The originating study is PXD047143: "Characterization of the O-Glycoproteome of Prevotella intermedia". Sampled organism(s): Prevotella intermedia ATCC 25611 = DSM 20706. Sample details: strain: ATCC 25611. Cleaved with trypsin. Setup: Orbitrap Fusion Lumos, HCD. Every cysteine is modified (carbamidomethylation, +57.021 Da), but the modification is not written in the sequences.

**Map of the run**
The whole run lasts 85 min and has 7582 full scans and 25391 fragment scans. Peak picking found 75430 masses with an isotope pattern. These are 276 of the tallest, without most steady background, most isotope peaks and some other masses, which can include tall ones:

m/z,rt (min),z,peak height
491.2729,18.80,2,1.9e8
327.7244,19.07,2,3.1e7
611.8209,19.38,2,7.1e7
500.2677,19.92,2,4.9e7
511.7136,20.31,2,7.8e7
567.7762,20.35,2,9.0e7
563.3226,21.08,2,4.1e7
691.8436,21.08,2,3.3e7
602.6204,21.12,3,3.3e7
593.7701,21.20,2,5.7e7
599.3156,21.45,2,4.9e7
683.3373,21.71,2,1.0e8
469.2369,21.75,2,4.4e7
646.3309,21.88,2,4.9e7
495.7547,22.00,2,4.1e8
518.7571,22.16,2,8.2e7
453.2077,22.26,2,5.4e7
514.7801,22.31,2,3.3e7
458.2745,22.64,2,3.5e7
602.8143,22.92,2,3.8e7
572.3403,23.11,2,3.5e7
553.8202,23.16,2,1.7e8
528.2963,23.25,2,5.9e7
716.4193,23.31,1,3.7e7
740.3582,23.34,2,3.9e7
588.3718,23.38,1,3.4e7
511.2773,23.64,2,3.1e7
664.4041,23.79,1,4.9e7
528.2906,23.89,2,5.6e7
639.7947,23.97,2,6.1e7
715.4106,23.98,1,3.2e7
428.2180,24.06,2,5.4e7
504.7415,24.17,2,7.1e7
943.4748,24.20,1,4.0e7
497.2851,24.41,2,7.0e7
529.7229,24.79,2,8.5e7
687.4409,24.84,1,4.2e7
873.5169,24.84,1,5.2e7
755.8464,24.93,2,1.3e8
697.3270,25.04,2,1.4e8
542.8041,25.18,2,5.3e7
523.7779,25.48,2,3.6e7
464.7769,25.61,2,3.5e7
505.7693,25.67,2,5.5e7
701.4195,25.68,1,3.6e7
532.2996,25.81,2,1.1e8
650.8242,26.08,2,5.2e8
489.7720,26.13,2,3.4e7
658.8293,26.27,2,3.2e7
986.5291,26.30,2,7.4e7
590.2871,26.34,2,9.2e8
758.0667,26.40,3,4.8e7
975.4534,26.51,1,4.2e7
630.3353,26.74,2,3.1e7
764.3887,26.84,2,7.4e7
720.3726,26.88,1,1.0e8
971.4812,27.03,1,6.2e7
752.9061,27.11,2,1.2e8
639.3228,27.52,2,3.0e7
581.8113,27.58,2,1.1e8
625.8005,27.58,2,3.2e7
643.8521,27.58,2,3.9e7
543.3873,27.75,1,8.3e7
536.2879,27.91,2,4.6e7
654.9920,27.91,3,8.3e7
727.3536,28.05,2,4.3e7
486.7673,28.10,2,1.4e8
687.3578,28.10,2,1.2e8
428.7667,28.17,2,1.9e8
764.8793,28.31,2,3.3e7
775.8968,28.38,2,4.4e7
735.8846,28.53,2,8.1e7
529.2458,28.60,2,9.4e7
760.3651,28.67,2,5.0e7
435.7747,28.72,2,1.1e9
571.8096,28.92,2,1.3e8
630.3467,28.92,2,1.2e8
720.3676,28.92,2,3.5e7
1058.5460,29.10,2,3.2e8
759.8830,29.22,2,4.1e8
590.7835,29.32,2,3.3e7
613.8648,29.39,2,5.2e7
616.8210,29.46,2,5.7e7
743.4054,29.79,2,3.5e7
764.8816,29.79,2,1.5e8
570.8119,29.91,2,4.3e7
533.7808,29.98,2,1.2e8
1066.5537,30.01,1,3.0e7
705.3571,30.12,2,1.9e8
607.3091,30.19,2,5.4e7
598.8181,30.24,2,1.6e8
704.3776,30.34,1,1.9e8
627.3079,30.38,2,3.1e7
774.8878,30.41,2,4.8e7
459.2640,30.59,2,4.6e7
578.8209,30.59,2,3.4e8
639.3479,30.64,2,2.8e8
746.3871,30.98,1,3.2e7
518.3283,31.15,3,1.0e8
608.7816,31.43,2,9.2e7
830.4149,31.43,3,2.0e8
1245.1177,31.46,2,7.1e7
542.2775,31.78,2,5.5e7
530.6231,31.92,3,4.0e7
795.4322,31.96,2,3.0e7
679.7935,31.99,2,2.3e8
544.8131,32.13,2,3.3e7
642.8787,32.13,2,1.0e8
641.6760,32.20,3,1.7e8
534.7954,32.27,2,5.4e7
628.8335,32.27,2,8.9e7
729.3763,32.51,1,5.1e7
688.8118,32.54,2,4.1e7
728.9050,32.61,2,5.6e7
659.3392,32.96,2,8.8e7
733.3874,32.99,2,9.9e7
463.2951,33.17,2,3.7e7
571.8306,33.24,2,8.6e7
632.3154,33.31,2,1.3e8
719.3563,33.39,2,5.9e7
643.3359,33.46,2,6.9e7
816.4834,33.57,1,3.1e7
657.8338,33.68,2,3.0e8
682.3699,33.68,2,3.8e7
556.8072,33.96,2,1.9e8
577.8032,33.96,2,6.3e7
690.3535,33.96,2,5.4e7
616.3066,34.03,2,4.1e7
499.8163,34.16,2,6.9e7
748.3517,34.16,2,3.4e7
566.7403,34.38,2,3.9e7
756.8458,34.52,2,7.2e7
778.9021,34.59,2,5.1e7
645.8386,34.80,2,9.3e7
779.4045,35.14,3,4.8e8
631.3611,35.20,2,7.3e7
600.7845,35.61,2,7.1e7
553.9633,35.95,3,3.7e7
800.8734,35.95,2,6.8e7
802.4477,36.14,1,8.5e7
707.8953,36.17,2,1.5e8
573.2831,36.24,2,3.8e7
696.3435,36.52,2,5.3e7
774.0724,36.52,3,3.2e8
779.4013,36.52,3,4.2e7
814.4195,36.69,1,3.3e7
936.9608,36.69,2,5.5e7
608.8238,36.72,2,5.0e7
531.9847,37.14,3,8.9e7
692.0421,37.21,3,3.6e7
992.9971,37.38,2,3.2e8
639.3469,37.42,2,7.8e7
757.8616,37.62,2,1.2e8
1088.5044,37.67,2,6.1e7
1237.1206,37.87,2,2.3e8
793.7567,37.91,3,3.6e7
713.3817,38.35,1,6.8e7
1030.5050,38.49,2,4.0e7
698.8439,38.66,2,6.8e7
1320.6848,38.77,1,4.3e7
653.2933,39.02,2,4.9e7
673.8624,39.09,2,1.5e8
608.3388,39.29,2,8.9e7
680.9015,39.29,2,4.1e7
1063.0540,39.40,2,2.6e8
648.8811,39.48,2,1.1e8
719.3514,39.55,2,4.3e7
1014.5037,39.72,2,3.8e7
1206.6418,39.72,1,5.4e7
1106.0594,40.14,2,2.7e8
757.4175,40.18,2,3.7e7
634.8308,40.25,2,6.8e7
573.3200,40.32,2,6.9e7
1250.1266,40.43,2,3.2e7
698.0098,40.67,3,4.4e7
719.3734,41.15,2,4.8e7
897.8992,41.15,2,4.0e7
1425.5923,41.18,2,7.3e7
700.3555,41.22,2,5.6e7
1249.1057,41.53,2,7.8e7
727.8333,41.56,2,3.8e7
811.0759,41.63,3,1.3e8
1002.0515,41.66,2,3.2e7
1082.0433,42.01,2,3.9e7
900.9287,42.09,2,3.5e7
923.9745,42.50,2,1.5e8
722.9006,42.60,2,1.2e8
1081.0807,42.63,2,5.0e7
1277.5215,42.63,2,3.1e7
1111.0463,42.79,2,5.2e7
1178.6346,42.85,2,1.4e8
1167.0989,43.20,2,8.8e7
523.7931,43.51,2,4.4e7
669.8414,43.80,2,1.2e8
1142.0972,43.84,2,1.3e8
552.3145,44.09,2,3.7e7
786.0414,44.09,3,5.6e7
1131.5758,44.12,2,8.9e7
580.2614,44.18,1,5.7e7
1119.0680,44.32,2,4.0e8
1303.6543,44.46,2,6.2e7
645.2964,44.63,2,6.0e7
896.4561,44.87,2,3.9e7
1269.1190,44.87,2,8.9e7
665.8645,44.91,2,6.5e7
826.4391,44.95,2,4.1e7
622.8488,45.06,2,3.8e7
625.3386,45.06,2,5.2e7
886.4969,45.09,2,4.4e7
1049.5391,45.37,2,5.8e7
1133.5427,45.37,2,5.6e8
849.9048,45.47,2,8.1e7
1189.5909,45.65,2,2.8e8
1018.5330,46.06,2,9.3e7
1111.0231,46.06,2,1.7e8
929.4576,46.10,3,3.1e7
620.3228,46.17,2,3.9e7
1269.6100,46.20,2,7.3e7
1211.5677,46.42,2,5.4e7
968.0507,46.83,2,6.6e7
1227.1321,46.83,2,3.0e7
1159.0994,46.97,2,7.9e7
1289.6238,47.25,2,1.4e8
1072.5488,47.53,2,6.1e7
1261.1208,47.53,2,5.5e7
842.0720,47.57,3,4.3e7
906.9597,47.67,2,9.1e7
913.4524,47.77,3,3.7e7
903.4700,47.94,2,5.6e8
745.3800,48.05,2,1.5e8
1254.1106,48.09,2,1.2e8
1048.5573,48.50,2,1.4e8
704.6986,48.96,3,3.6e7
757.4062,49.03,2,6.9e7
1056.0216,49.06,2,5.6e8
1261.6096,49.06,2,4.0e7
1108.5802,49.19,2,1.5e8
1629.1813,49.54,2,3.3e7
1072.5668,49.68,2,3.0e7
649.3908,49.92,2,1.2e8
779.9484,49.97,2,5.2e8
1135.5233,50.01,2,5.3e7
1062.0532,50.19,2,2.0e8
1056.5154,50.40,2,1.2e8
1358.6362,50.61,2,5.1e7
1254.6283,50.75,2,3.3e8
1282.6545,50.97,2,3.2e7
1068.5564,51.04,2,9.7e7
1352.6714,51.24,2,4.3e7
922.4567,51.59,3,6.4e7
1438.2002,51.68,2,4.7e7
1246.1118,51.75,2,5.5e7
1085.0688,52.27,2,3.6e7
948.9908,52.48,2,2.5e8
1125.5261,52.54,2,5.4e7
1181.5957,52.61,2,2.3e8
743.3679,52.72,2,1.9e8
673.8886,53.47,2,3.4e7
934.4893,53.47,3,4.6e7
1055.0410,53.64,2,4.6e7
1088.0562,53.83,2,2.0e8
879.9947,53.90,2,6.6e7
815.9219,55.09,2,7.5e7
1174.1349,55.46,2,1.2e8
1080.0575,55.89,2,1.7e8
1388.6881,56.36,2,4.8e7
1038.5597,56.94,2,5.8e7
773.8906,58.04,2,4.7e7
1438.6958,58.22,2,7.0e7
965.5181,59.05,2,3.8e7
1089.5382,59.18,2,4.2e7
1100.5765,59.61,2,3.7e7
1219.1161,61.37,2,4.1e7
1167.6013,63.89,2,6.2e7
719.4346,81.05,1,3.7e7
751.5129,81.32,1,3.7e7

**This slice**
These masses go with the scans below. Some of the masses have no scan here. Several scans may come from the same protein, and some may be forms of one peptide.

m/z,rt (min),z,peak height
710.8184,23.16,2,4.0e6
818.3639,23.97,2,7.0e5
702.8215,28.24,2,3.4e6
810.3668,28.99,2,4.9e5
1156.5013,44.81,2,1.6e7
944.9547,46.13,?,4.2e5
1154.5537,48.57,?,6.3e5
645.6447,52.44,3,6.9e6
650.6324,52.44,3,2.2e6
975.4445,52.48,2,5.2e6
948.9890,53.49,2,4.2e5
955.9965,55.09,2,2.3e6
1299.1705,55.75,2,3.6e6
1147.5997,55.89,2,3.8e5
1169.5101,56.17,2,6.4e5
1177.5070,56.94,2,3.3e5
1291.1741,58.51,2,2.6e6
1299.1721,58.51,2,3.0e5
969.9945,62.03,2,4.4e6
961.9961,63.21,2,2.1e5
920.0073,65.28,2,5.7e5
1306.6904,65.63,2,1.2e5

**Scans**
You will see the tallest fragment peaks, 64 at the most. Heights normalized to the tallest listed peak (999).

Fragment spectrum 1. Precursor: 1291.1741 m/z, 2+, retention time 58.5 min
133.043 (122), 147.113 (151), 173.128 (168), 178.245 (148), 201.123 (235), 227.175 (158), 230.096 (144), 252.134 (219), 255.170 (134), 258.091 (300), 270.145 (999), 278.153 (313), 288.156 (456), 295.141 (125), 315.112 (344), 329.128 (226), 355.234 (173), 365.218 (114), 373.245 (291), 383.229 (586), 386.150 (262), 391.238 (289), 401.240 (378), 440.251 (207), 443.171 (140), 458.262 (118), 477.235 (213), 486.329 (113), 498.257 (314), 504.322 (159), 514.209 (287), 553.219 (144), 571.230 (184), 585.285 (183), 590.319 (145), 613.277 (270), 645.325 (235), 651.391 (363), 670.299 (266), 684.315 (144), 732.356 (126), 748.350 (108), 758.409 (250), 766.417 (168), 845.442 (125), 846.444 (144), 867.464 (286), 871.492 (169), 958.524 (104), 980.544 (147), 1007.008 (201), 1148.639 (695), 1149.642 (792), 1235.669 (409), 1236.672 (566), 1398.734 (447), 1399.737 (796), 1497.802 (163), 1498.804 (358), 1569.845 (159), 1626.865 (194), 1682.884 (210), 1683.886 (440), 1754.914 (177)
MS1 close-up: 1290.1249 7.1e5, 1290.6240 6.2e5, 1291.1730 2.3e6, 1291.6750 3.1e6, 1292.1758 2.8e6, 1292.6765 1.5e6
Top candidate: ISSILGPCAGGAVYSPALTDFIIMK
Confidence: near certain, 99%
Annotation: 133.043 imm. C(cam), 147.113 y1, 173.128 a2, 201.123 b2, 270.145 b3-18, 278.153 y2, 288.156 b3, 315.112 internal-GPC, 329.128 internal-PCA, 373.245 a4, 383.229 b4-18, 386.150 internal-GPCA, 391.238 y3, 401.240 b4, 443.171 internal-PCAGG, 477.235 internal-LTDF, 498.257 internal-PALTD, 504.322 y4, 514.209 internal-PCAGGA, 645.325 internal-PALTDF, 651.391 y5, 766.417 y6, 867.464 y7, 980.544 y8, 1148.639 y10, 1149.642 y10 M+1, 1235.669 y11, 1236.672 y11 M+1, 1398.734 y12, 1497.802 y13, 1682.884 y16

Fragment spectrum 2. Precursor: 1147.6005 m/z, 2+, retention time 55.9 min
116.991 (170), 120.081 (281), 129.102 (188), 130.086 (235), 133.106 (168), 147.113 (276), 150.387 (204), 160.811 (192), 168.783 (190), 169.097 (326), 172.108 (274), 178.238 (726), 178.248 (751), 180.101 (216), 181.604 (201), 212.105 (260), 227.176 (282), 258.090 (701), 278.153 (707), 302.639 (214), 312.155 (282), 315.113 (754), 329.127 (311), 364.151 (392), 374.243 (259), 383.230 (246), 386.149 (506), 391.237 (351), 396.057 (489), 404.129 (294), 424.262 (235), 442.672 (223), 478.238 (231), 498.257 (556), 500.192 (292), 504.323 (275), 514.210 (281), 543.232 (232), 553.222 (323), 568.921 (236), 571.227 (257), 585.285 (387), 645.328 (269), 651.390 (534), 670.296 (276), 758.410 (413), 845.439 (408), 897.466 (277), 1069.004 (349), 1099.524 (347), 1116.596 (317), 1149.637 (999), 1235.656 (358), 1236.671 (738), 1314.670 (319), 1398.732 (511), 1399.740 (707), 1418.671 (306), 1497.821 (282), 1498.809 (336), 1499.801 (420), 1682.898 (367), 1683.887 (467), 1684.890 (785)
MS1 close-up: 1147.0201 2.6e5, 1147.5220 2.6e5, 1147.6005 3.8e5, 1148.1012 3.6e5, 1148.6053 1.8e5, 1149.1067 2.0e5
Relative to scan 1, the neutral mass is about 287.15 Da lighter. The peaks in common include that scan's y2, y3, y4, y5, y11, y12, y13 and y16.
Top candidate: ILGPCAGGAVYSPALTDFIIMK
Confidence: near certain, 99%
Annotation: 120.081 imm. F, 129.102 y1-18, 130.086 y1-17, 147.113 y1, 227.176 b2, 278.153 y2, 315.113 internal-GPC, 329.127 internal-PCA, 364.151 internal-TDF, 374.243 internal-FII, 383.230 internal-PALT, 386.149 internal-GPCA, 391.237 y3, 498.257 internal-PALTD, 504.323 y4, 514.210 internal-PCAGGA, 645.328 internal-PALTDF, 651.390 y5, 1235.656 y11, 1314.670 b14, 1398.732 y12, 1399.740 y12 M+1, 1497.821 y13, 1682.898 y16, 1683.887 y16 M+1, 1684.890 y16 M+2

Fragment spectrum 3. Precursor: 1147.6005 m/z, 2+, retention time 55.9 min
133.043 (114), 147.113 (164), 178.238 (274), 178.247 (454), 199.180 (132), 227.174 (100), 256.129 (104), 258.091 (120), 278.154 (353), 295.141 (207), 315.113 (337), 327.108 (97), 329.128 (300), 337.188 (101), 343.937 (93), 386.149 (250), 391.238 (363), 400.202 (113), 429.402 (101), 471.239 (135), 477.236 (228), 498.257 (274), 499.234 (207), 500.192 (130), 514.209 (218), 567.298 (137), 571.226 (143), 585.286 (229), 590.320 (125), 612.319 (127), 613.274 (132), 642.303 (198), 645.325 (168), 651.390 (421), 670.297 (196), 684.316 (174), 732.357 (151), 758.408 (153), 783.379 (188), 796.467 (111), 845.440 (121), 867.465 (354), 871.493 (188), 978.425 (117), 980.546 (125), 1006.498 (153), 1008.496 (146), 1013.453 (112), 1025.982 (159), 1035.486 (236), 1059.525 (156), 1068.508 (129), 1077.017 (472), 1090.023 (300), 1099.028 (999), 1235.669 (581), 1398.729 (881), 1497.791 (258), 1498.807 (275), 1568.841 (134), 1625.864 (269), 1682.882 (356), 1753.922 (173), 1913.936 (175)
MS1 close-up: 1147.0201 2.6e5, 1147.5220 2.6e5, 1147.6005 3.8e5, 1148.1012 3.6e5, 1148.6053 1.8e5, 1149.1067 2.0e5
The same precursor as scan 2 and at about the same time. The peaks in common include that scan's y1, y2, y3, y5, y11, y12, y13 and y16.
Top candidate: ILGPCAGGAVYSPALTDFIIMK
Confidence: near certain, 99%
Annotation: 133.043 imm. C(cam), 147.113 y1, 199.180 a2, 227.174 b2, 256.129 internal-SPA, 278.154 y2, 315.113 internal-GPC, 329.128 internal-PCA, 386.149 internal-GPCA, 391.238 y3, 477.236 internal-LTDF, 498.257 internal-PALTD, 514.209 internal-PCAGGA, 612.319 b6, 645.325 internal-PALTDF, 651.390 y5, 867.465 y7, 980.546 y8, 1059.525 b11, 1235.669 y11, 1398.729 y12, 1497.791 y13, 1568.841 y14, 1625.864 y15, 1682.882 y16, 1753.922 y17, 1913.936 y18

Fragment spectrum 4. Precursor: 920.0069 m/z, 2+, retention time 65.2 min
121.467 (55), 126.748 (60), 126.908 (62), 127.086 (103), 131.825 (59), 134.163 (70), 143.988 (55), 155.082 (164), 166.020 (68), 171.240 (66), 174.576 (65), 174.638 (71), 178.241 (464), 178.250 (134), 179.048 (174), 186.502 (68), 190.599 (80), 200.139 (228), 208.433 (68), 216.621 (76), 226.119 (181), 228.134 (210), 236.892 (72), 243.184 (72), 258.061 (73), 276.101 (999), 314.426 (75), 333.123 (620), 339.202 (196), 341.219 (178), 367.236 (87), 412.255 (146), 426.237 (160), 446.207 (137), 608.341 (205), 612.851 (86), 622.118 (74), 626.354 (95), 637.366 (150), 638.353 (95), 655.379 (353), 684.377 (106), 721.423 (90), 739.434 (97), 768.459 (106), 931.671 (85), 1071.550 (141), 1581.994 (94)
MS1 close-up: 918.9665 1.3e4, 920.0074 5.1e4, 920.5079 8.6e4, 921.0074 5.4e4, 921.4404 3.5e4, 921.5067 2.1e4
Top candidate: NILASGVIPQISSILGPC
Confidence: near certain, 99%
Annotation: 127.086 internal-GP-28, 155.082 internal-GP, 179.048 y1, 200.139 a2, 226.119 internal-PQ, 228.134 b2, 276.101 y2, 333.123 y3, 339.202 internal-IPQ, 341.219 b3, 367.236 internal-GVIP, 412.255 b4, 426.237 internal-PQIS, 446.207 y4, 626.354 internal-PQISSI, 637.366 b7-18, 638.353 b7-17, 655.379 b7, 768.459 b8, 1071.550 y10

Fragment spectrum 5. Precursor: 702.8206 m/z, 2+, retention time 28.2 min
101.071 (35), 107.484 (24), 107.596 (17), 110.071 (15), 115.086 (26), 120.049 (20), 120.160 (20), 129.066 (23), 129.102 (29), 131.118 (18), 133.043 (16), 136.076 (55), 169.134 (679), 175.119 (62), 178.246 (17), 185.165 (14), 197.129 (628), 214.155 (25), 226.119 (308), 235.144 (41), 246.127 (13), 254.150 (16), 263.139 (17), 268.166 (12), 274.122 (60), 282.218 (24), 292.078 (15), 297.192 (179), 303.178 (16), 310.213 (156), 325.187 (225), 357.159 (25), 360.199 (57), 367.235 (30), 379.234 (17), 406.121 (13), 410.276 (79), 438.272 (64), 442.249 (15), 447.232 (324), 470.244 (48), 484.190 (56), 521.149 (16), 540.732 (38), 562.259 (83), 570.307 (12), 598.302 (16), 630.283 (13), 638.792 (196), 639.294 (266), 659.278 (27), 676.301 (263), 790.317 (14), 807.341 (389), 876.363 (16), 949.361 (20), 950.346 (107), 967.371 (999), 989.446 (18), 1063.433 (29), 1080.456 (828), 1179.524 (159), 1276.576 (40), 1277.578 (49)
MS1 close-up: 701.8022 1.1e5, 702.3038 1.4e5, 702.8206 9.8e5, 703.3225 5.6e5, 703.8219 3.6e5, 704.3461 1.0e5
Top candidate: GAPVICMNDSGGAR
Confidence: near certain, 99%
Annotation: 101.071 a2, 129.066 b2, 133.043 imm. C(cam), 169.134 internal-PV-28, 175.119 y1, 197.129 internal-PV, 226.119 b3, 246.127 internal-IC-28, 268.166 internal-APV, 274.122 internal-IC, 292.078 internal-CM, 297.192 a4, 303.178 y3, 310.213 internal-PVI, 325.187 b4, 360.199 y4, 406.121 internal-CMN, 410.276 a5, 438.272 b5, 447.232 y5, 470.244 internal-PVIC, 484.190 y9(2+), 521.149 internal-CMND, 540.732 y10(2+), 562.259 y6, 570.307 a6, 598.302 b6, 630.283 y12-17(2+), 638.792 y12(2+), 639.294 y12(2+) M+1, 659.278 y7-17, 676.301 y7, 790.317 y8-17, 807.341 y8, 949.361 y9-18, 950.346 y9-17, 967.371 y9, 1063.433 y10-17, 1080.456 y10, 1179.524 y11, 1276.576 y12, 1277.578 y12 M+1

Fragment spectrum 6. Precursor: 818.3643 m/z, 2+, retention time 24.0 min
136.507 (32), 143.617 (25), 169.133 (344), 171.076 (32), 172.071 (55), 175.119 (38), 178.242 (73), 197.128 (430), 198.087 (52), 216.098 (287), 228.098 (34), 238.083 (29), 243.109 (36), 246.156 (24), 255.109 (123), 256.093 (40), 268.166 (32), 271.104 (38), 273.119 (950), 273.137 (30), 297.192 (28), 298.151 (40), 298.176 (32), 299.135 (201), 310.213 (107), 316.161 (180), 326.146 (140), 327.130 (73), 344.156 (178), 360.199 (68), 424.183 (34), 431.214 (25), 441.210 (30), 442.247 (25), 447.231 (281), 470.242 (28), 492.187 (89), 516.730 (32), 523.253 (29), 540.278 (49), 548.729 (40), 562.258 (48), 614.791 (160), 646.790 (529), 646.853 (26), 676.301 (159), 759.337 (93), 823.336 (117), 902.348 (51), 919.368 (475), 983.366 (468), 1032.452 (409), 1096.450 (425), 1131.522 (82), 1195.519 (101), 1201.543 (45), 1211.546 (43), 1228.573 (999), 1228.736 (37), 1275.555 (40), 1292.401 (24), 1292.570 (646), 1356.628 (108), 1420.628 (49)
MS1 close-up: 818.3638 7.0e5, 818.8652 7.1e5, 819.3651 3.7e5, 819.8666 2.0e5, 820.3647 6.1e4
Compared with scan 5, this peptide measures about 231.09 Da heavier. Recurring here: scan 5's y1, y4, y5, y6 and y7.
Top candidate: TNGAPVICM(+15.99)NDSGGAR
Confidence: near certain, 98%
Annotation: 169.133 internal-PV-28, 172.071 internal-NG, 175.119 y1, 197.128 internal-PV, 198.087 b2-18, 216.098 b2, 243.109 internal-NGA, 246.156 y2, 255.109 b3-18, 256.093 b3-17, 268.166 internal-APV, 273.119 b3, 310.213 internal-PVI, 316.161 a4, 326.146 b4-18, 327.130 b4-17, 344.156 b4, 360.199 y4, 424.183 b5-17, 441.210 b5, 447.231 y5, 470.242 internal-PVIC, 492.187 y9(2+), 516.730 y10-64(2+), 523.253 b6-17, 540.278 b6, 548.729 y10(2+), 562.258 y6, 614.791 y12-64(2+), 646.790 y12(2+), 676.301 y7, 759.337 y8-64, 823.336 y8, 919.368 y9-64, 983.366 y9, 1032.452 y10-64, 1096.450 y10, 1131.522 y11-64, 1195.519 y11, 1228.573 y12-64, 1275.555 y12-17, 1292.570 y12, 1356.628 y14-64, 1420.628 y14

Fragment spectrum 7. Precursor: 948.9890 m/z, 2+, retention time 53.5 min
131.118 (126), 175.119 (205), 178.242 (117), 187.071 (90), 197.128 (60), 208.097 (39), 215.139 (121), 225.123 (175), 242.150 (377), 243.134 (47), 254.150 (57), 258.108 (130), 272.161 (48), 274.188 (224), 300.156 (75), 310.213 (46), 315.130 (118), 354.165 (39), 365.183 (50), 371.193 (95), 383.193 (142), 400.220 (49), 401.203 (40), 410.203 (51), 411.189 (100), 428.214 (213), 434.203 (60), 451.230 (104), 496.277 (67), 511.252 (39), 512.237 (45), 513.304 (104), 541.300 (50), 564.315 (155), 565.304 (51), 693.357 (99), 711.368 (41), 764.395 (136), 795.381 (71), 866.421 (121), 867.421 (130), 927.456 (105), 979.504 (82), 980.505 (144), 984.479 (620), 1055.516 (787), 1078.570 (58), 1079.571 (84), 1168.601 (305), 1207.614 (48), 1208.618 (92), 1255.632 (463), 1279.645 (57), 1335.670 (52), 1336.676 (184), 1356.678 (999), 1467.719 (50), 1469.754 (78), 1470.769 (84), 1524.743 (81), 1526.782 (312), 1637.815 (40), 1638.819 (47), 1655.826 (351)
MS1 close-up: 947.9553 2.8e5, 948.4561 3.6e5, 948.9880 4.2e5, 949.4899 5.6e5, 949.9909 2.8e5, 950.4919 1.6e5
Top candidate: IQEGITSLAGYAEIFER
Confidence: near certain, 99%
Annotation: 175.119 y1, 187.071 internal-EG, 197.128 internal-IT-18, 215.139 internal-IT, 225.123 b2-17, 242.150 b2, 243.134 internal-EI, 254.150 internal-GIT-18, 258.108 internal-QE, 272.161 internal-GIT, 300.156 internal-EGI, 315.130 internal-QEG, 354.165 b3-17, 371.193 b3, 400.220 a4, 401.203 internal-EGIT, 410.203 b4-18, 411.189 b4-17, 428.214 b4, 434.203 y3-17, 451.230 y3, 513.304 a5, 541.300 b5, 564.315 y4, 693.357 y5, 711.368 b7-18, 764.395 y6, 927.456 y7, 984.479 y8, 1055.516 y9, 1168.601 y10, 1255.632 y11, 1356.678 y12, 1469.754 y13, 1470.769 y13 M+1, 1526.782 y14, 1637.815 y15-18, 1638.819 y15-18 M+1, 1655.826 y15

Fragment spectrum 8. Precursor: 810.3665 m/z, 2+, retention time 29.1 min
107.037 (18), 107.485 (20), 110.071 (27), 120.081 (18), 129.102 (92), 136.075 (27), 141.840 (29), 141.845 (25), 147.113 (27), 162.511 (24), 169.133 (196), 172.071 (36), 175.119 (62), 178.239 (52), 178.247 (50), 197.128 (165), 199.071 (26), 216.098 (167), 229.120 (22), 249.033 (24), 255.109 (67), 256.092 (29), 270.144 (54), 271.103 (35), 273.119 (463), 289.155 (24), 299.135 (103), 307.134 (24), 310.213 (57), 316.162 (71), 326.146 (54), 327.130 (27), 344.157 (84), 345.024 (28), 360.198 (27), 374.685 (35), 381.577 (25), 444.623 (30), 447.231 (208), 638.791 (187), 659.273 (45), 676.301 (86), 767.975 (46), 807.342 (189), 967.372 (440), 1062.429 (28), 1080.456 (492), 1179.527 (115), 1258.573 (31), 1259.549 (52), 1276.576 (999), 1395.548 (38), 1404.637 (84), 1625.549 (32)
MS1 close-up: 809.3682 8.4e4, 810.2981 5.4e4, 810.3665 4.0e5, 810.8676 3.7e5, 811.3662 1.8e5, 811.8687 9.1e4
Compared with scan 6, this peptide measures about 16.00 Da lighter. The peaks in common include that scan's b2, b3, b4, y1, y4, y5 and y7. Shifted by that mass: scan 6's y8 to 807.342, y9 to 967.372, y10 to 1080.456, y11 to 1179.527, y12 to 1276.576.
Top candidate: TNGAPVICMNDSGGAR
Confidence: near certain, 99%
Annotation: 169.133 internal-PV-28, 172.071 internal-NG, 175.119 y1, 197.128 internal-PV, 199.071 b2-17, 216.098 b2, 255.109 b3-18, 256.092 b3-17, 273.119 b3, 310.213 internal-PVI, 316.162 a4, 326.146 b4-18, 327.130 b4-17, 344.157 b4, 360.198 y4, 447.231 y5, 638.791 y12(2+), 659.273 y7-17, 676.301 y7, 807.342 y8, 967.372 y9, 1080.456 y10, 1179.527 y11, 1258.573 y12-18, 1259.549 y12-17, 1276.576 y12, 1404.637 y14

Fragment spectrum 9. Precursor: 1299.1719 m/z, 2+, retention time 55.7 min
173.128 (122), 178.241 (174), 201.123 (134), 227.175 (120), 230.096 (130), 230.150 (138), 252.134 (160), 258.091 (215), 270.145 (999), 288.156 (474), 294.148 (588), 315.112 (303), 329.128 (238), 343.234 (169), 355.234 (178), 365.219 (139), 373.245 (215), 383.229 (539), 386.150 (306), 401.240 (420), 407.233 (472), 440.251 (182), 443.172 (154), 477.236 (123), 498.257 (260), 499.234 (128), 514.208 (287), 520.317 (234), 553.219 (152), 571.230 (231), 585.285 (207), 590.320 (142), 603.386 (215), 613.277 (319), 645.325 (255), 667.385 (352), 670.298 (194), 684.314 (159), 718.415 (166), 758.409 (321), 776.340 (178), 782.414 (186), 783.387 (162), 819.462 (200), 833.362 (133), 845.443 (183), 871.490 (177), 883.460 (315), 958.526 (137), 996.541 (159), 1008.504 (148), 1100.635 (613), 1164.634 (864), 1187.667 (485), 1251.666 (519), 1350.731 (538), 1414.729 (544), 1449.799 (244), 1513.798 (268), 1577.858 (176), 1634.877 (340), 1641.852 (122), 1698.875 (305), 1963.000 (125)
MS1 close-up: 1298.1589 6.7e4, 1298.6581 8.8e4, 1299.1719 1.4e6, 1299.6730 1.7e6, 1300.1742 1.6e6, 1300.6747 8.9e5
Compared with scan 1, the neutral mass is about 16.00 Da heavier. Shared peaks include that scan's b2, b3 and b4. Moved by the same mass: that scan's y2 to 294.148, y3 to 407.233, y4 to 520.317, y5 to 667.385, y6 to 782.414.
Top candidate: ISSILGPCAGGAVYSPALTDFIIM(+15.99)K
Confidence: near certain, 99%
Annotation: 173.128 a2, 201.123 b2, 227.175 internal-IL, 230.096 internal-PC-28, 230.150 y2-64, 258.091 internal-PC, 270.145 b3-18, 288.156 b3, 294.148 y2, 315.112 internal-GPC, 329.128 internal-PCA, 343.234 y3-64, 373.245 a4, 383.229 b4-18, 386.150 internal-GPCA, 401.240 b4, 407.233 y3, 443.172 internal-PCAGG, 477.236 internal-LTDF, 498.257 internal-PALTD, 514.208 internal-PCAGGA, 520.317 y4, 603.386 y5-64, 645.325 internal-PALTDF, 667.385 y5, 718.415 y6-64, 782.414 y6, 819.462 y7-64, 883.460 y7, 996.541 y8, 1100.635 y10-64, 1164.634 y10, 1187.667 y11-64, 1251.666 y11, 1350.731 y12-64, 1414.729 y12, 1449.799 y13-64, 1513.798 y13, 1577.858 y15-64, 1634.877 y16-64, 1641.852 y15, 1698.875 y16, 1963.000 y19-64

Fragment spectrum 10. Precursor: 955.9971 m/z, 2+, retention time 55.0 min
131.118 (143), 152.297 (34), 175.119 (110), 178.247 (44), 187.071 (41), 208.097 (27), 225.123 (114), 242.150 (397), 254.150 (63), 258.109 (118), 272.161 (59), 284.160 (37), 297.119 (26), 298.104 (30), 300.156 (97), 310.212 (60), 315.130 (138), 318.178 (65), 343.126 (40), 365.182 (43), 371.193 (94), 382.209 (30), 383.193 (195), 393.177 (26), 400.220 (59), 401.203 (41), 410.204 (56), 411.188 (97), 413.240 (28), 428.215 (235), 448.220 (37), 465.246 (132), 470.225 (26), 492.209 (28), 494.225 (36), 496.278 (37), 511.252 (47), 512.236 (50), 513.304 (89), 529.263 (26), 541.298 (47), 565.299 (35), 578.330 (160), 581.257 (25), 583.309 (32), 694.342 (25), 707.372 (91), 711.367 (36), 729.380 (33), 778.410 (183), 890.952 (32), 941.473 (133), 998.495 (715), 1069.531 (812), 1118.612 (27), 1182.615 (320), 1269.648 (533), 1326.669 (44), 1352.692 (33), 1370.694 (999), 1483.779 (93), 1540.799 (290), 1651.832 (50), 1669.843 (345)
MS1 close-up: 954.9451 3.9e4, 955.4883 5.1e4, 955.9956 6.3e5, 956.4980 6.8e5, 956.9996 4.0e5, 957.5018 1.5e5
Compared with scan 7, this peptide measures about 14.02 Da heavier. Shared peaks include that scan's b2, b3, b4, b5 and y1. Moved by the same mass: scan 7's y3 to 465.246, y4 to 578.330, y5 to 707.372, y6 to 778.410, y7 to 941.473.
Top candidate: IQEGITSLAGYAEIFE(+14.02)R
Confidence: very likely, 90%
Annotation: 175.119 y1, 187.071 internal-EG, 225.123 b2-17, 242.150 b2, 254.150 internal-GIT-18, 258.109 internal-QE, 272.161 internal-GIT, 297.119 internal-QEG-18, 300.156 internal-EGI, 315.130 internal-QEG, 318.178 y2, 371.193 b3, 400.220 a4, 401.203 internal-EGIT, 410.204 b4-18, 411.188 b4-17, 428.215 b4, 448.220 y3-17, 465.246 y3, 513.304 a5, 541.298 b5, 578.330 y4, 707.372 y5, 711.367 b7-18, 729.380 b7, 778.410 y6, 941.473 y7, 998.495 y8, 1069.531 y9, 1182.615 y10, 1269.648 y11, 1352.692 y12-18, 1370.694 y12, 1483.779 y13, 1540.799 y14, 1651.832 y15-18, 1669.843 y15

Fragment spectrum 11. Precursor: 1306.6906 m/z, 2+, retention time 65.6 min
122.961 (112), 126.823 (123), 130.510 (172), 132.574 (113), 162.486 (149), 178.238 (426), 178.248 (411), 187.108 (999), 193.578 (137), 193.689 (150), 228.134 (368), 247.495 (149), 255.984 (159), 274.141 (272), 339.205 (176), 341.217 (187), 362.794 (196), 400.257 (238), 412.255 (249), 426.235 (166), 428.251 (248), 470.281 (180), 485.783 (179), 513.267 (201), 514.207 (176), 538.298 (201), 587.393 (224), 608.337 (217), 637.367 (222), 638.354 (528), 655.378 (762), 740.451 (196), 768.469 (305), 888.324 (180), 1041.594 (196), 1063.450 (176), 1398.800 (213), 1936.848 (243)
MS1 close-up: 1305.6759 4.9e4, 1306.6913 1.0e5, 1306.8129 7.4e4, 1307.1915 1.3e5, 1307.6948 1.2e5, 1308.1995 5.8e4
Against scan 4, this peptide measures about 773.37 Da heavier. Recurring here: that scan's b2, b3, b4, b7 and b8.
Top candidate: NILASGVIPQISSILGPCAGGAVYSPA
Confidence: very likely, 90%
Annotation: 187.108 y2, 228.134 b2, 274.141 y3, 339.205 internal-IPQ, 341.217 b3, 412.255 b4, 426.235 internal-PQIS, 513.267 internal-PQISS, 514.207 internal-PCAGGA, 538.298 b6-18, 637.367 b7-18, 638.354 b7-17, 655.378 b7, 768.469 b8

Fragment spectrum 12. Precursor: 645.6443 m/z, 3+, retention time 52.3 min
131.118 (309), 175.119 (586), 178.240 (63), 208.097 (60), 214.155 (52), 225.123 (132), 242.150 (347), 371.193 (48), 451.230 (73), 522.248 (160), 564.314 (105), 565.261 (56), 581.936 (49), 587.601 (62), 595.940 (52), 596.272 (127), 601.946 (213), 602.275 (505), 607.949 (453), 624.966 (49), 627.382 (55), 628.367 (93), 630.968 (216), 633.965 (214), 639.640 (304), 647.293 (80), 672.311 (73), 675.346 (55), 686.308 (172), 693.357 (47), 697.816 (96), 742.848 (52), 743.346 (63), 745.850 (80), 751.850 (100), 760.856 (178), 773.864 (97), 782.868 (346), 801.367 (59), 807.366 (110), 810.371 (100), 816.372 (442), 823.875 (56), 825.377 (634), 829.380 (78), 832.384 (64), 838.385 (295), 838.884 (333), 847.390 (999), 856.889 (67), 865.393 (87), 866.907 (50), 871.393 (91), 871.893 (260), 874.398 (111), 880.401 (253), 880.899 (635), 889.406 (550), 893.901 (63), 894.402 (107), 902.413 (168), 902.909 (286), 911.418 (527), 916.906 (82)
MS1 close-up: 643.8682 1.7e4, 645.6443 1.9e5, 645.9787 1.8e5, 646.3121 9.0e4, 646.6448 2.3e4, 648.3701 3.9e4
Top candidate: no peptide assigned

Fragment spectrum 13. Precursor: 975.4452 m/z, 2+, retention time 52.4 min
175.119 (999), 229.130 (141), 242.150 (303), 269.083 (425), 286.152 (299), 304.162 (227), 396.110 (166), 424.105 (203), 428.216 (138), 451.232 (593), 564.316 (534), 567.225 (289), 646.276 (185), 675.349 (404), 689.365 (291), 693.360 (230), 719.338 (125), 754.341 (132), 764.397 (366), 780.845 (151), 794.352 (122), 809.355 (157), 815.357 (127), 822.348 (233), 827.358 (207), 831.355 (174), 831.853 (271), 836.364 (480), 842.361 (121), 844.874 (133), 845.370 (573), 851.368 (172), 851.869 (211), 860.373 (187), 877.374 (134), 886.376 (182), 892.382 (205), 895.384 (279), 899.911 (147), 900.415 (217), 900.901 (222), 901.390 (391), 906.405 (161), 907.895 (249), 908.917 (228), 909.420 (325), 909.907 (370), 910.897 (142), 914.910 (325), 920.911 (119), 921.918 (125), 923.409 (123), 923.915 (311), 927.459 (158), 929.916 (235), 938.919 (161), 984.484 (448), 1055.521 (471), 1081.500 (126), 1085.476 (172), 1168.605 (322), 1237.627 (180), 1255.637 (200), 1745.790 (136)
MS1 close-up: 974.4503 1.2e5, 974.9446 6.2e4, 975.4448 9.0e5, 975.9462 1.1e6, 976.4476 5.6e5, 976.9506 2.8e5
Against scan 7, the neutral mass is about 52.91 Da heavier. Recurring here: that scan's y4, y5, y6, y7, y8, y9, y10 and y11. Shifted by that mass: scan 7's b3 to 424.105.
Top candidate: IQEGITSLAGYAEIFER with an iron(III) ion in place of three protons (+52.911 Da); the site is not settled
Confidence: very likely, 90%
Annotation: 175.119 y1, 242.150 b2, 286.152 y2-18, 304.162 y2, 396.110 a3, 424.105 b3, 451.232 y3, 564.316 y4, 675.349 y5-18, 693.360 y5, 764.397 y6, 877.374 b8-18, 895.384 b8, 909.907 y16-18(2+), 927.459 y7, 984.484 y8, 1055.521 y9, 1168.605 y10, 1237.627 y11-18, 1255.637 y11

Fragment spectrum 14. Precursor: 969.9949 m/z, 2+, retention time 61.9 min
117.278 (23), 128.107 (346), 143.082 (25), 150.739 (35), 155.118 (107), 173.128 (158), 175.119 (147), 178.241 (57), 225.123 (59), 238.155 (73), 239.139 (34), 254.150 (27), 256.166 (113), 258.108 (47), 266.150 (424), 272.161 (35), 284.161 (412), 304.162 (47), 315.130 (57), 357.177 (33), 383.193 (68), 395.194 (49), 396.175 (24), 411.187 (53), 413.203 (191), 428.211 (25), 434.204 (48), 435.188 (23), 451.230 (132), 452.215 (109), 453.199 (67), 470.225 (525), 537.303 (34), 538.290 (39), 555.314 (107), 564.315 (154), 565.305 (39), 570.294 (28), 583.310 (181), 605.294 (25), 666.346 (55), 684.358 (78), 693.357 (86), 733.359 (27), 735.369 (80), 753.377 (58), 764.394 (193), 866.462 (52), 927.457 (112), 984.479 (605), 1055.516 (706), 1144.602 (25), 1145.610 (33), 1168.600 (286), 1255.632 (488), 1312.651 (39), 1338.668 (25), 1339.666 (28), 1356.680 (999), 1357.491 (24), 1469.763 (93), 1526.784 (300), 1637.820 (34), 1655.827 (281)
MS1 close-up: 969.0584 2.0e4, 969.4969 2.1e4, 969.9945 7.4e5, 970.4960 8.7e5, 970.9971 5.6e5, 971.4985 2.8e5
Compared with scan 7, the neutral mass is about 42.01 Da heavier. Shared peaks include that scan's y8, y9, y10, y11, y12, y13, y14 and y15. Moved by the same mass: that scan's b2 to 284.161, b3 to 413.203, b4 to 470.225, b5 to 583.310.
Top candidate: (+42.01)-IQEGITSLAGYAEIFER
Confidence: likely, 65%
Annotation: 128.107 a1, 175.119 y1, 254.150 internal-GIT-18, 256.166 a2, 258.108 internal-QE, 266.150 b2-18, 272.161 internal-GIT, 284.161 b2, 304.162 y2, 315.130 internal-QEG, 395.194 b3-18, 396.175 b3-17, 413.203 b3, 428.211 internal-QEGI, 434.204 y3-17, 451.230 y3, 452.215 b4-18, 453.199 b4-17, 470.225 b4, 555.314 a5, 564.315 y4, 583.310 b5, 666.346 b6-18, 684.358 b6, 693.357 y5, 753.377 b7-18, 764.394 y6, 866.462 b8-18, 927.457 y7, 984.479 y8, 1055.516 y9, 1168.600 y10, 1255.632 y11, 1338.668 y12-18, 1339.666 y12-18 M+1, 1356.680 y12, 1469.763 y13, 1526.784 y14, 1637.820 y15-18, 1655.827 y15

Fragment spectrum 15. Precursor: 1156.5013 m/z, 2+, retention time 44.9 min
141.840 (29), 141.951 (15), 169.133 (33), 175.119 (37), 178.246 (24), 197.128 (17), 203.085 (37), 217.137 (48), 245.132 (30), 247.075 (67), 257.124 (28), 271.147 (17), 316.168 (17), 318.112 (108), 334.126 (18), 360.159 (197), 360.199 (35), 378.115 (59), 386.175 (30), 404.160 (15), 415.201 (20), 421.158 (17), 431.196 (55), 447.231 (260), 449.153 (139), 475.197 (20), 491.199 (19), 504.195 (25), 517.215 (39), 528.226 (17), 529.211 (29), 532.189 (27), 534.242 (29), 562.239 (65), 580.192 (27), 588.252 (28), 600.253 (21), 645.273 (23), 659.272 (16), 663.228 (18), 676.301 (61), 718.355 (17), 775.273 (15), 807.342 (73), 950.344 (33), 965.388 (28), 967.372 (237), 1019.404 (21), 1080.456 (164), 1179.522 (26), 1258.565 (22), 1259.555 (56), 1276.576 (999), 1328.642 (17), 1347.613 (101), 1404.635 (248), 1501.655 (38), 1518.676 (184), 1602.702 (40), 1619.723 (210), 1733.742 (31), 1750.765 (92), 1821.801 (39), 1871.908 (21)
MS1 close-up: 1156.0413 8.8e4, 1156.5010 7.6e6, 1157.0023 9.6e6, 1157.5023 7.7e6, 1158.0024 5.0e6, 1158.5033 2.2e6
Against scan 8, the neutral mass is about 692.27 Da heavier. Shared peaks include scan 8's y5, y7, y8, y9, y10, y11, y12 and y14. Shifted by that mass: that scan's b3 to 965.388 (b9 here).
Top candidate: IMDMAMTNGAPVICMNDSGGAR
Confidence: near certain, 99%
Annotation: 169.133 internal-PV-28, 175.119 y1, 197.128 internal-PV, 203.085 internal-MA, 217.137 a2, 245.132 b2, 247.075 internal-MD, 318.112 internal-DMA, 334.126 internal-MAM, 360.159 b3, 360.199 y4, 378.115 internal-MDM, 404.160 internal-MTNG, 447.231 y5, 449.153 internal-MDMA, 491.199 b4, 534.242 a5, 562.239 b5, 659.272 y7-17, 676.301 y7, 807.342 y8, 950.344 y9-17, 965.388 b9, 967.372 y9, 1019.404 b10-17, 1080.456 y10, 1179.522 y11, 1258.565 y12-18, 1259.555 y12-17, 1276.576 y12, 1347.613 y13, 1404.635 y14, 1501.655 y15-17, 1518.676 y15, 1602.702 y16-17, 1619.723 y16, 1821.801 y18

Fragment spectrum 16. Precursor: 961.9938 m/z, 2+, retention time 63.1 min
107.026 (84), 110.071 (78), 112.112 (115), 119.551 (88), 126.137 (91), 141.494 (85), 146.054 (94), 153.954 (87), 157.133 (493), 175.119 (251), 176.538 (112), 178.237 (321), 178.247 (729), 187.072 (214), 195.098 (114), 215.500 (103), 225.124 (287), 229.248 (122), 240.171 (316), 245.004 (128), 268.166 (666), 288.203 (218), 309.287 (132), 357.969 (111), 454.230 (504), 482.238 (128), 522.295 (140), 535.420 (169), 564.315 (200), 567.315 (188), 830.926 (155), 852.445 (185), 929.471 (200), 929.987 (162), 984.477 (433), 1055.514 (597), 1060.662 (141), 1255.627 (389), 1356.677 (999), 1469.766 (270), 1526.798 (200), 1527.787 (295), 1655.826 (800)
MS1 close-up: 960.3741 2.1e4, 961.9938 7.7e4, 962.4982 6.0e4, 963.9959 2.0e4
Relative to scan 7, the neutral mass is about 26.01 Da heavier. Recurring here: that scan's y4, y8, y9, y11, y12, y13, y14 and y15. Moved by the same mass: scan 7's b2 to 268.166, b4 to 454.230, b5 to 567.315.
Top candidate: (+26.02)-IQEGITSLAGYAEIFER
Confidence: likely, 80%
Annotation: 112.112 a1, 175.119 y1, 187.072 internal-EG, 240.171 a2, 268.166 b2, 454.230 b4, 564.315 y4, 567.315 b5, 984.477 y8, 1055.514 y9, 1255.627 y11, 1356.677 y12, 1469.766 y13, 1526.798 y14, 1655.826 y15

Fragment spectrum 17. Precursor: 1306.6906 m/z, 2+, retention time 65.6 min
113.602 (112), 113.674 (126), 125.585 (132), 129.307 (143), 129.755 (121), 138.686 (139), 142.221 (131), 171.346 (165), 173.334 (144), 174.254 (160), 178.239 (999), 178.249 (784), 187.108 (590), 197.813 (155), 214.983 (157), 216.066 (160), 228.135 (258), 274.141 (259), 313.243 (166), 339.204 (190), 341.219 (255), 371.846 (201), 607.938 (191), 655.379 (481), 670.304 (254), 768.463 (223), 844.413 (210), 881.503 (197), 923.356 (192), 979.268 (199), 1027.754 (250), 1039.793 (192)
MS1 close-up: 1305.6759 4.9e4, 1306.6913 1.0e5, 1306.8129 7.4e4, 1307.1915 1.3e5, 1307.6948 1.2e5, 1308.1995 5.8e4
Same precursor as scan 11 and at about the same time. Recurring here: that scan's b2, b3, b7, b8, y2 and y3.
Top candidate: NILASGVIPQISSILGPCAGGAVYSPA
Confidence: toss-up, 60%
Annotation: 187.108 y2, 228.135 b2, 274.141 y3, 339.204 internal-IPQ, 341.219 b3, 655.379 b7, 768.463 b8

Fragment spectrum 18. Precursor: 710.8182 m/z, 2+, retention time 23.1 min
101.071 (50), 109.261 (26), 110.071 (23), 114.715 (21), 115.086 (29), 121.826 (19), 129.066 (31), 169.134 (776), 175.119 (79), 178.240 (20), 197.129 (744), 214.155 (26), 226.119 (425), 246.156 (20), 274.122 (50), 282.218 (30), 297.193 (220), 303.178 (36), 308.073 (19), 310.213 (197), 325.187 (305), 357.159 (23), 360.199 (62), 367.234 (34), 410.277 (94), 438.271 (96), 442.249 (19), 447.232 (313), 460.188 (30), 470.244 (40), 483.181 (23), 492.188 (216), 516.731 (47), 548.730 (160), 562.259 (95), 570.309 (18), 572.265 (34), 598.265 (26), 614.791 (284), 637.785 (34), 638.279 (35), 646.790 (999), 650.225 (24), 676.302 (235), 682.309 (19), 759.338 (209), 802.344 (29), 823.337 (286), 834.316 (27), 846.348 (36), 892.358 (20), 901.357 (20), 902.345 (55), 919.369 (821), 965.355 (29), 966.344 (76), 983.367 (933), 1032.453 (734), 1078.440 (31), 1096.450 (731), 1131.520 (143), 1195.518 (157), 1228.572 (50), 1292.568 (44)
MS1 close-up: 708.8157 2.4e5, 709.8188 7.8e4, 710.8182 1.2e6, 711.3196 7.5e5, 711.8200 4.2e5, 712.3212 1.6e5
Compared with scan 5, the neutral mass is about 16.00 Da heavier. Recurring here: scan 5's b4, b5, y1, y3, y4, y5, y6 and y7. Moved by the same mass, divided by the ion's charge: scan 5's y8 to 823.337, y9 to 983.367, y9(2+) to 492.188, y10 to 1096.450, y10(2+) to 548.730.
Top candidate: GAPVICM(+15.99)NDSGGAR
Confidence: near certain, 99%
Annotation: 101.071 a2, 129.066 b2, 169.134 internal-PV-28, 175.119 y1, 197.129 internal-PV, 226.119 b3, 246.156 y2, 274.122 internal-IC, 297.193 a4, 303.178 y3, 308.073 internal-CM(+15.99), 310.213 internal-PVI, 325.187 b4, 360.199 y4, 410.277 a5, 438.271 b5, 447.232 y5, 460.188 y9-64(2+), 470.244 internal-PVIC, 483.181 y9-18(2+), 492.188 y9(2+), 516.731 y10-64(2+), 548.730 y10(2+), 562.259 y6, 598.265 y11(2+), 614.791 y12-64(2+), 637.785 y12-18(2+), 638.279 y12-17(2+), 646.790 y12(2+), 676.302 y7, 682.309 y13(2+), 759.338 y8-64, 823.337 y8, 919.369 y9-64, 965.355 y9-18, 966.344 y9-17, 983.367 y9, 1032.453 y10-64, 1078.440 y10-18, 1096.450 y10, 1131.520 y11-64, 1195.518 y11, 1228.572 y12-64, 1292.568 y12

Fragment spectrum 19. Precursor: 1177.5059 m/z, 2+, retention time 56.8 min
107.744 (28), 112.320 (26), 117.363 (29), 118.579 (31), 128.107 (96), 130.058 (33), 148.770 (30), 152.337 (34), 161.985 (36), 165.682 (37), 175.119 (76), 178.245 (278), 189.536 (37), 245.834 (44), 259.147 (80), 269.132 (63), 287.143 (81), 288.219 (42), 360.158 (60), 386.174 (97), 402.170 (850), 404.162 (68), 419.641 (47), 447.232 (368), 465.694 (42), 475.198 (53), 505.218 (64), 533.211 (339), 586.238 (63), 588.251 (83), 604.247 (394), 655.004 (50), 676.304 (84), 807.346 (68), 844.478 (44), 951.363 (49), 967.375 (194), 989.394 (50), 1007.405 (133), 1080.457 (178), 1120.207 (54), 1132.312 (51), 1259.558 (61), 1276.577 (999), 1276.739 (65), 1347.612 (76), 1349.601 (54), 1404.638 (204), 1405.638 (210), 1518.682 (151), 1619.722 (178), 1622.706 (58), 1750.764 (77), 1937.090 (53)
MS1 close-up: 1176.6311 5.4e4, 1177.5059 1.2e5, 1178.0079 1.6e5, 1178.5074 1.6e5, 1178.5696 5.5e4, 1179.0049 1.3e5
Relative to scan 15, the neutral mass is about 42.01 Da heavier. Recurring here: scan 15's y8, y9, y10, y12, y13, y14, y15 and y16. Shifted by that mass: scan 15's b2 to 287.143, b3 to 402.170, b4 to 533.211, b5 to 604.247, b9 to 1007.405.
Top candidate: (+42.01)-IMDMAMTNGAPVICMNDSGGAR
Confidence: very likely, 90%
Annotation: 128.107 a1, 175.119 y1, 259.147 a2, 269.132 b2-18, 287.143 b2, 402.170 b3, 404.162 internal-MTNG, 447.232 y5, 505.218 a4, 533.211 b4, 586.238 b5-18, 604.247 b5, 676.304 y7, 807.346 y8, 967.375 y9, 989.394 b9-18, 1007.405 b9, 1080.457 y10, 1259.558 y12-17, 1276.577 y12, 1347.612 y13, 1404.638 y14, 1405.638 y14 M+1, 1518.682 y15, 1619.722 y16, 1750.764 y17

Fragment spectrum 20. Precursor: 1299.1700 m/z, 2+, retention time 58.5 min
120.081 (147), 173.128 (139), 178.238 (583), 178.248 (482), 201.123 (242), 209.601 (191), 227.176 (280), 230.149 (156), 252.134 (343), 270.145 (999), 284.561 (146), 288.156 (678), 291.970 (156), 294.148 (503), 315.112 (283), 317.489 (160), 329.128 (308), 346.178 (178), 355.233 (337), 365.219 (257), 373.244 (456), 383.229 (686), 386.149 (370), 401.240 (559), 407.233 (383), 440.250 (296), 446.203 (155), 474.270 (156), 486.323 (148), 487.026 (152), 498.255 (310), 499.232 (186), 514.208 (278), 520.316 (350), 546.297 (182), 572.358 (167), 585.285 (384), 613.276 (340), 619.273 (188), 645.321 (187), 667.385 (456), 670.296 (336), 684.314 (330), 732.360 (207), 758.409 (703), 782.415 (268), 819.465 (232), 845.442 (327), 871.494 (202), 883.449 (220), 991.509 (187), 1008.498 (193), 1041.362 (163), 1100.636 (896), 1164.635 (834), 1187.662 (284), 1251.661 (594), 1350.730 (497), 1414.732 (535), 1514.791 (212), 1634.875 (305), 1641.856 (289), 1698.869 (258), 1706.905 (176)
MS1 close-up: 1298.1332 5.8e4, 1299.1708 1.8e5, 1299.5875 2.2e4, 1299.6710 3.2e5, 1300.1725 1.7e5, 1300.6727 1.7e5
The same precursor as scan 9, but 3 min later. Shared peaks include that scan's y4, y5, y6, y10, y11, y12, y15 and y16.
Top candidate: ISSILGPCAGGAVYSPALTDFIIM(+15.99)K
Confidence: near certain, 99%
Annotation: 120.081 imm. F, 173.128 a2, 201.123 b2, 230.149 y2-64, 270.145 b3-18, 288.156 b3, 294.148 y2, 315.112 internal-GPC, 329.128 internal-PCA, 373.244 a4, 383.229 b4-18, 386.149 internal-GPCA, 401.240 b4, 407.233 y3, 498.255 internal-PALTD, 514.208 internal-PCAGGA, 520.316 y4, 645.321 internal-PALTDF, 667.385 y5, 782.415 y6, 819.465 y7-64, 1100.636 y10-64, 1164.635 y10, 1187.662 y11-64, 1251.661 y11, 1350.730 y12-64, 1414.732 y12, 1634.875 y16-64, 1641.856 y15, 1698.869 y16

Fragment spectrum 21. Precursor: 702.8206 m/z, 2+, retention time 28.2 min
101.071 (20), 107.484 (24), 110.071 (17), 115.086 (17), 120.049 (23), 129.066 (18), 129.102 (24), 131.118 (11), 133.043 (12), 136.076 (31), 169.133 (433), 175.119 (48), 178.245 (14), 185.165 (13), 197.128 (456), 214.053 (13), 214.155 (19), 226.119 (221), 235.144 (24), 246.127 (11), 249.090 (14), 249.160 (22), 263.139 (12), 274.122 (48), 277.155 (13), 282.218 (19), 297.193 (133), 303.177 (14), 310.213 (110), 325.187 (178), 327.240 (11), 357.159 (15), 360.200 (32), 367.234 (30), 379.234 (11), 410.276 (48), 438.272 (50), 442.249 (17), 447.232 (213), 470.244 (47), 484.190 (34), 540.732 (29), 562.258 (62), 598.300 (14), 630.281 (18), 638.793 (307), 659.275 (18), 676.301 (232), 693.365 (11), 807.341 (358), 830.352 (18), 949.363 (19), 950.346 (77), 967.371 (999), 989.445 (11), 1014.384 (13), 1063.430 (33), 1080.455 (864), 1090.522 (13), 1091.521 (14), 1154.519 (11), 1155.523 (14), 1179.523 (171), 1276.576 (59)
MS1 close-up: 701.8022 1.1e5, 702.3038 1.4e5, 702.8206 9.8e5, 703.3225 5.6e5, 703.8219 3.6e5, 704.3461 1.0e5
The same precursor as scan 5 and at about the same time. The peaks in common include scan 5's y8, y9, y9(2+), y10, y10(2+), y11, y12 and y12(2+).
Top candidate: GAPVICMNDSGGAR
Confidence: near certain, 99%
Annotation: 101.071 a2, 129.066 b2, 133.043 imm. C(cam), 169.133 internal-PV-28, 175.119 y1, 197.128 internal-PV, 226.119 b3, 246.127 internal-IC-28, 274.122 internal-IC, 297.193 a4, 303.177 y3, 310.213 internal-PVI, 325.187 b4, 360.200 y4, 410.276 a5, 438.272 b5, 447.232 y5, 470.244 internal-PVIC, 484.190 y9(2+), 540.732 y10(2+), 562.258 y6, 598.300 b6, 630.281 y12-17(2+), 638.793 y12(2+), 659.275 y7-17, 676.301 y7, 807.341 y8, 949.363 y9-18, 950.346 y9-17, 967.371 y9, 1063.430 y10-17, 1080.455 y10, 1179.523 y11, 1276.576 y12

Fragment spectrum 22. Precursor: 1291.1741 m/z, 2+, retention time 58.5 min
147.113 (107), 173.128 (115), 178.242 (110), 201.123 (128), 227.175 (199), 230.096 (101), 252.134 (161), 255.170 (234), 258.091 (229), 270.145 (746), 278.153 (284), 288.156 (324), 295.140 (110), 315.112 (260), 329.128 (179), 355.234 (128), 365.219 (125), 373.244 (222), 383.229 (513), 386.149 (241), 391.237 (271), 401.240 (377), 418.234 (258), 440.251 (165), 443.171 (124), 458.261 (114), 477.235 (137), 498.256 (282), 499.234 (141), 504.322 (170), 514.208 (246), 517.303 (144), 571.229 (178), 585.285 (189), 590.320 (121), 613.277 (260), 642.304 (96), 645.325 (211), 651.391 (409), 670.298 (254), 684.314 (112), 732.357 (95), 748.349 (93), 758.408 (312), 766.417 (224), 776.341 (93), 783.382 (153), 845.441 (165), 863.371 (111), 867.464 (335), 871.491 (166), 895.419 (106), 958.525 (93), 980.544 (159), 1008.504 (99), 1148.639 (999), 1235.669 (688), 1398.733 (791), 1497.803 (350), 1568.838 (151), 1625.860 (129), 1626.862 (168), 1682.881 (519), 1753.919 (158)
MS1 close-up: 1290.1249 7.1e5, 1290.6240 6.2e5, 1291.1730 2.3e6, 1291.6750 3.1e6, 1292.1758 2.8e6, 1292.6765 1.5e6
The same precursor as scan 1 and at about the same time. Shared peaks include scan 1's y6, y7, y8, y10, y11, y12, y13 and y16.
Top candidate: ISSILGPCAGGAVYSPALTDFIIMK
Confidence: near certain, 99%
Annotation: 147.113 y1, 173.128 a2, 201.123 b2, 227.175 internal-IL, 230.096 internal-PC-28, 258.091 internal-PC, 270.145 b3-18, 278.153 y2, 288.156 b3, 315.112 internal-GPC, 329.128 internal-PCA, 373.244 a4, 383.229 b4-18, 386.149 internal-GPCA, 391.237 y3, 401.240 b4, 443.171 internal-PCAGG, 477.235 internal-LTDF, 498.256 internal-PALTD, 504.322 y4, 514.208 internal-PCAGGA, 645.325 internal-PALTDF, 651.391 y5, 766.417 y6, 867.464 y7, 980.544 y8, 1148.639 y10, 1235.669 y11, 1398.733 y12, 1497.803 y13, 1568.838 y14, 1625.860 y15, 1626.862 y15 M+1, 1682.881 y16, 1753.919 y17

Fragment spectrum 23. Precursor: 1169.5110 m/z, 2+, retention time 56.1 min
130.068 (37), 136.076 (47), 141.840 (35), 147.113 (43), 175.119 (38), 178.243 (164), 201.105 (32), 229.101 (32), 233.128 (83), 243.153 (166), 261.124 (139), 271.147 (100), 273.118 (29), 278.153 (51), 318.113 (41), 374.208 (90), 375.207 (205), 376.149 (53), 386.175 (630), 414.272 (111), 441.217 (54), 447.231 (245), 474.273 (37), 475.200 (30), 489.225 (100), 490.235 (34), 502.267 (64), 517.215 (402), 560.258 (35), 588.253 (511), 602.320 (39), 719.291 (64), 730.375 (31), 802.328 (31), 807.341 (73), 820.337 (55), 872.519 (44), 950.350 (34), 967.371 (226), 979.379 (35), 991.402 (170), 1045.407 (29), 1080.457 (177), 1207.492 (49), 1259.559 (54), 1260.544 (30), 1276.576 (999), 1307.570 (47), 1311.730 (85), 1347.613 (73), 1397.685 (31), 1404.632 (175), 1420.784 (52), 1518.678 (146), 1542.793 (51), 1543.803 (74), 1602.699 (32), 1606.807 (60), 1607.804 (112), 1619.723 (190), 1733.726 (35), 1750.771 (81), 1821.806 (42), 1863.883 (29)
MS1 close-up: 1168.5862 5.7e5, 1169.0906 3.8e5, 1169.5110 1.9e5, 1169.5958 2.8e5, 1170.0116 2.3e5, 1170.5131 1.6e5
Against scan 15, this peptide measures about 26.02 Da heavier. Shared peaks include scan 15's y9, y10, y12, y13, y14, y15, y16 and y18. Moved by the same mass: that scan's b2 to 271.147, b3 to 386.175, b4 to 517.215, b5 to 588.253, b9 to 991.402.
Top candidate: (+26.02)-IMDMAMTNGAPVICMNDSGGAR
Confidence: very likely, 90%
Annotation: 175.119 y1, 243.153 a2, 271.147 b2, 273.118 internal-TNG, 318.113 internal-DMA, 386.175 b3, 447.231 y5, 517.215 b4, 560.258 a5, 588.253 b5, 719.291 b6, 802.328 b7-18, 807.341 y8, 820.337 b7, 950.350 y9-17, 967.371 y9, 991.402 b9, 1045.407 b10-17, 1080.457 y10, 1259.559 y12-17, 1276.576 y12, 1347.613 y13, 1404.632 y14, 1518.678 y15, 1602.699 y16-17, 1619.723 y16, 1733.726 y17-17, 1750.771 y17, 1821.806 y18

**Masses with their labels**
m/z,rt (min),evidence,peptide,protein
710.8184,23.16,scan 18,GAPVICM(+15.99)NDSGGAR,Propionyl-CoA carboxylase beta chain (A0A2D3L4R1)
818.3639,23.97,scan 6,TNGAPVICM(+15.99)NDSGGAR,Propionyl-CoA carboxylase beta chain (A0A2D3L4R1)
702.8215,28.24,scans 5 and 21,GAPVICMNDSGGAR,Propionyl-CoA carboxylase beta chain (A0A2D3L4R1)
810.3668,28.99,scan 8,TNGAPVICMNDSGGAR,Propionyl-CoA carboxylase beta chain (A0A2D3L4R1)
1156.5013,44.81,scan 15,IMDMAMTNGAPVICMNDSGGAR,Propionyl-CoA carboxylase beta chain (A0A2D3L4R1)
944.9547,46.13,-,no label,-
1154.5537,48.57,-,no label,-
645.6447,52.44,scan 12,no label,-
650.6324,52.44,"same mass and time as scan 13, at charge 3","IQEGITSLAGYAEIFER plus an iron(III) ion in place of three protons (+52.911 Da), site not determined",Propionyl-CoA carboxylase beta chain (A0A2D3L4R1)
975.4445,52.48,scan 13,"IQEGITSLAGYAEIFER, carrying an iron(III) ion in place of three protons (+52.911 Da) at an undetermined site",Propionyl-CoA carboxylase beta chain (A0A2D3L4R1)
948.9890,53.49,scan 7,IQEGITSLAGYAEIFER,Propionyl-CoA carboxylase beta chain (A0A2D3L4R1)
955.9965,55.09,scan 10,IQEGITSLAGYAEIFE(+14.02)R,Propionyl-CoA carboxylase beta chain (A0A2D3L4R1)
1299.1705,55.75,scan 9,ISSILGPCAGGAVYSPALTDFIIM(+15.99)K,Propionyl-CoA carboxylase beta chain (A0A2D3L4R1)
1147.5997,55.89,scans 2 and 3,ILGPCAGGAVYSPALTDFIIMK,Propionyl-CoA carboxylase beta chain (A0A2D3L4R1)
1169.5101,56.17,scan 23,(+26.02)-IMDMAMTNGAPVICMNDSGGAR,Propionyl-CoA carboxylase beta chain (A0A2D3L4R1)
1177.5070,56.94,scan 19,(+42.01)-IMDMAMTNGAPVICMNDSGGAR,Propionyl-CoA carboxylase beta chain (A0A2D3L4R1)
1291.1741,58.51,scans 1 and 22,ISSILGPCAGGAVYSPALTDFIIMK,Propionyl-CoA carboxylase beta chain (A0A2D3L4R1)
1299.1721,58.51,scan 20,ISSILGPCAGGAVYSPALTDFIIM(+15.99)K,Propionyl-CoA carboxylase beta chain (A0A2D3L4R1)
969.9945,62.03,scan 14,(+42.01)-IQEGITSLAGYAEIFER (uncertain),"Propionyl-CoA carboxylase beta chain (A0A2D3L4R1), if the peptide is right"
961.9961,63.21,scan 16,(+26.02)-IQEGITSLAGYAEIFER (uncertain),"Propionyl-CoA carboxylase beta chain (A0A2D3L4R1), if the peptide is right"
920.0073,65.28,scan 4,NILASGVIPQISSILGPC,Propionyl-CoA carboxylase beta chain (A0A2D3L4R1)
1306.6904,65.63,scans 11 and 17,NILASGVIPQISSILGPCAGGAVYSPA,Propionyl-CoA carboxylase beta chain (A0A2D3L4R1)

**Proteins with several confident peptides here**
- Scans 1, 2, 3, 4, 5, 6, 7, 8, 9, 10, 11, 13, 15, 18, 19, 20, 21, 22 and 23: 8 peptides of Propionyl-CoA carboxylase beta chain (CTM62_01615, A0A2D3L4R1). These scans cover residues 114-187 of its 521 residues. Scans 14, 16 and 17 may belong here too.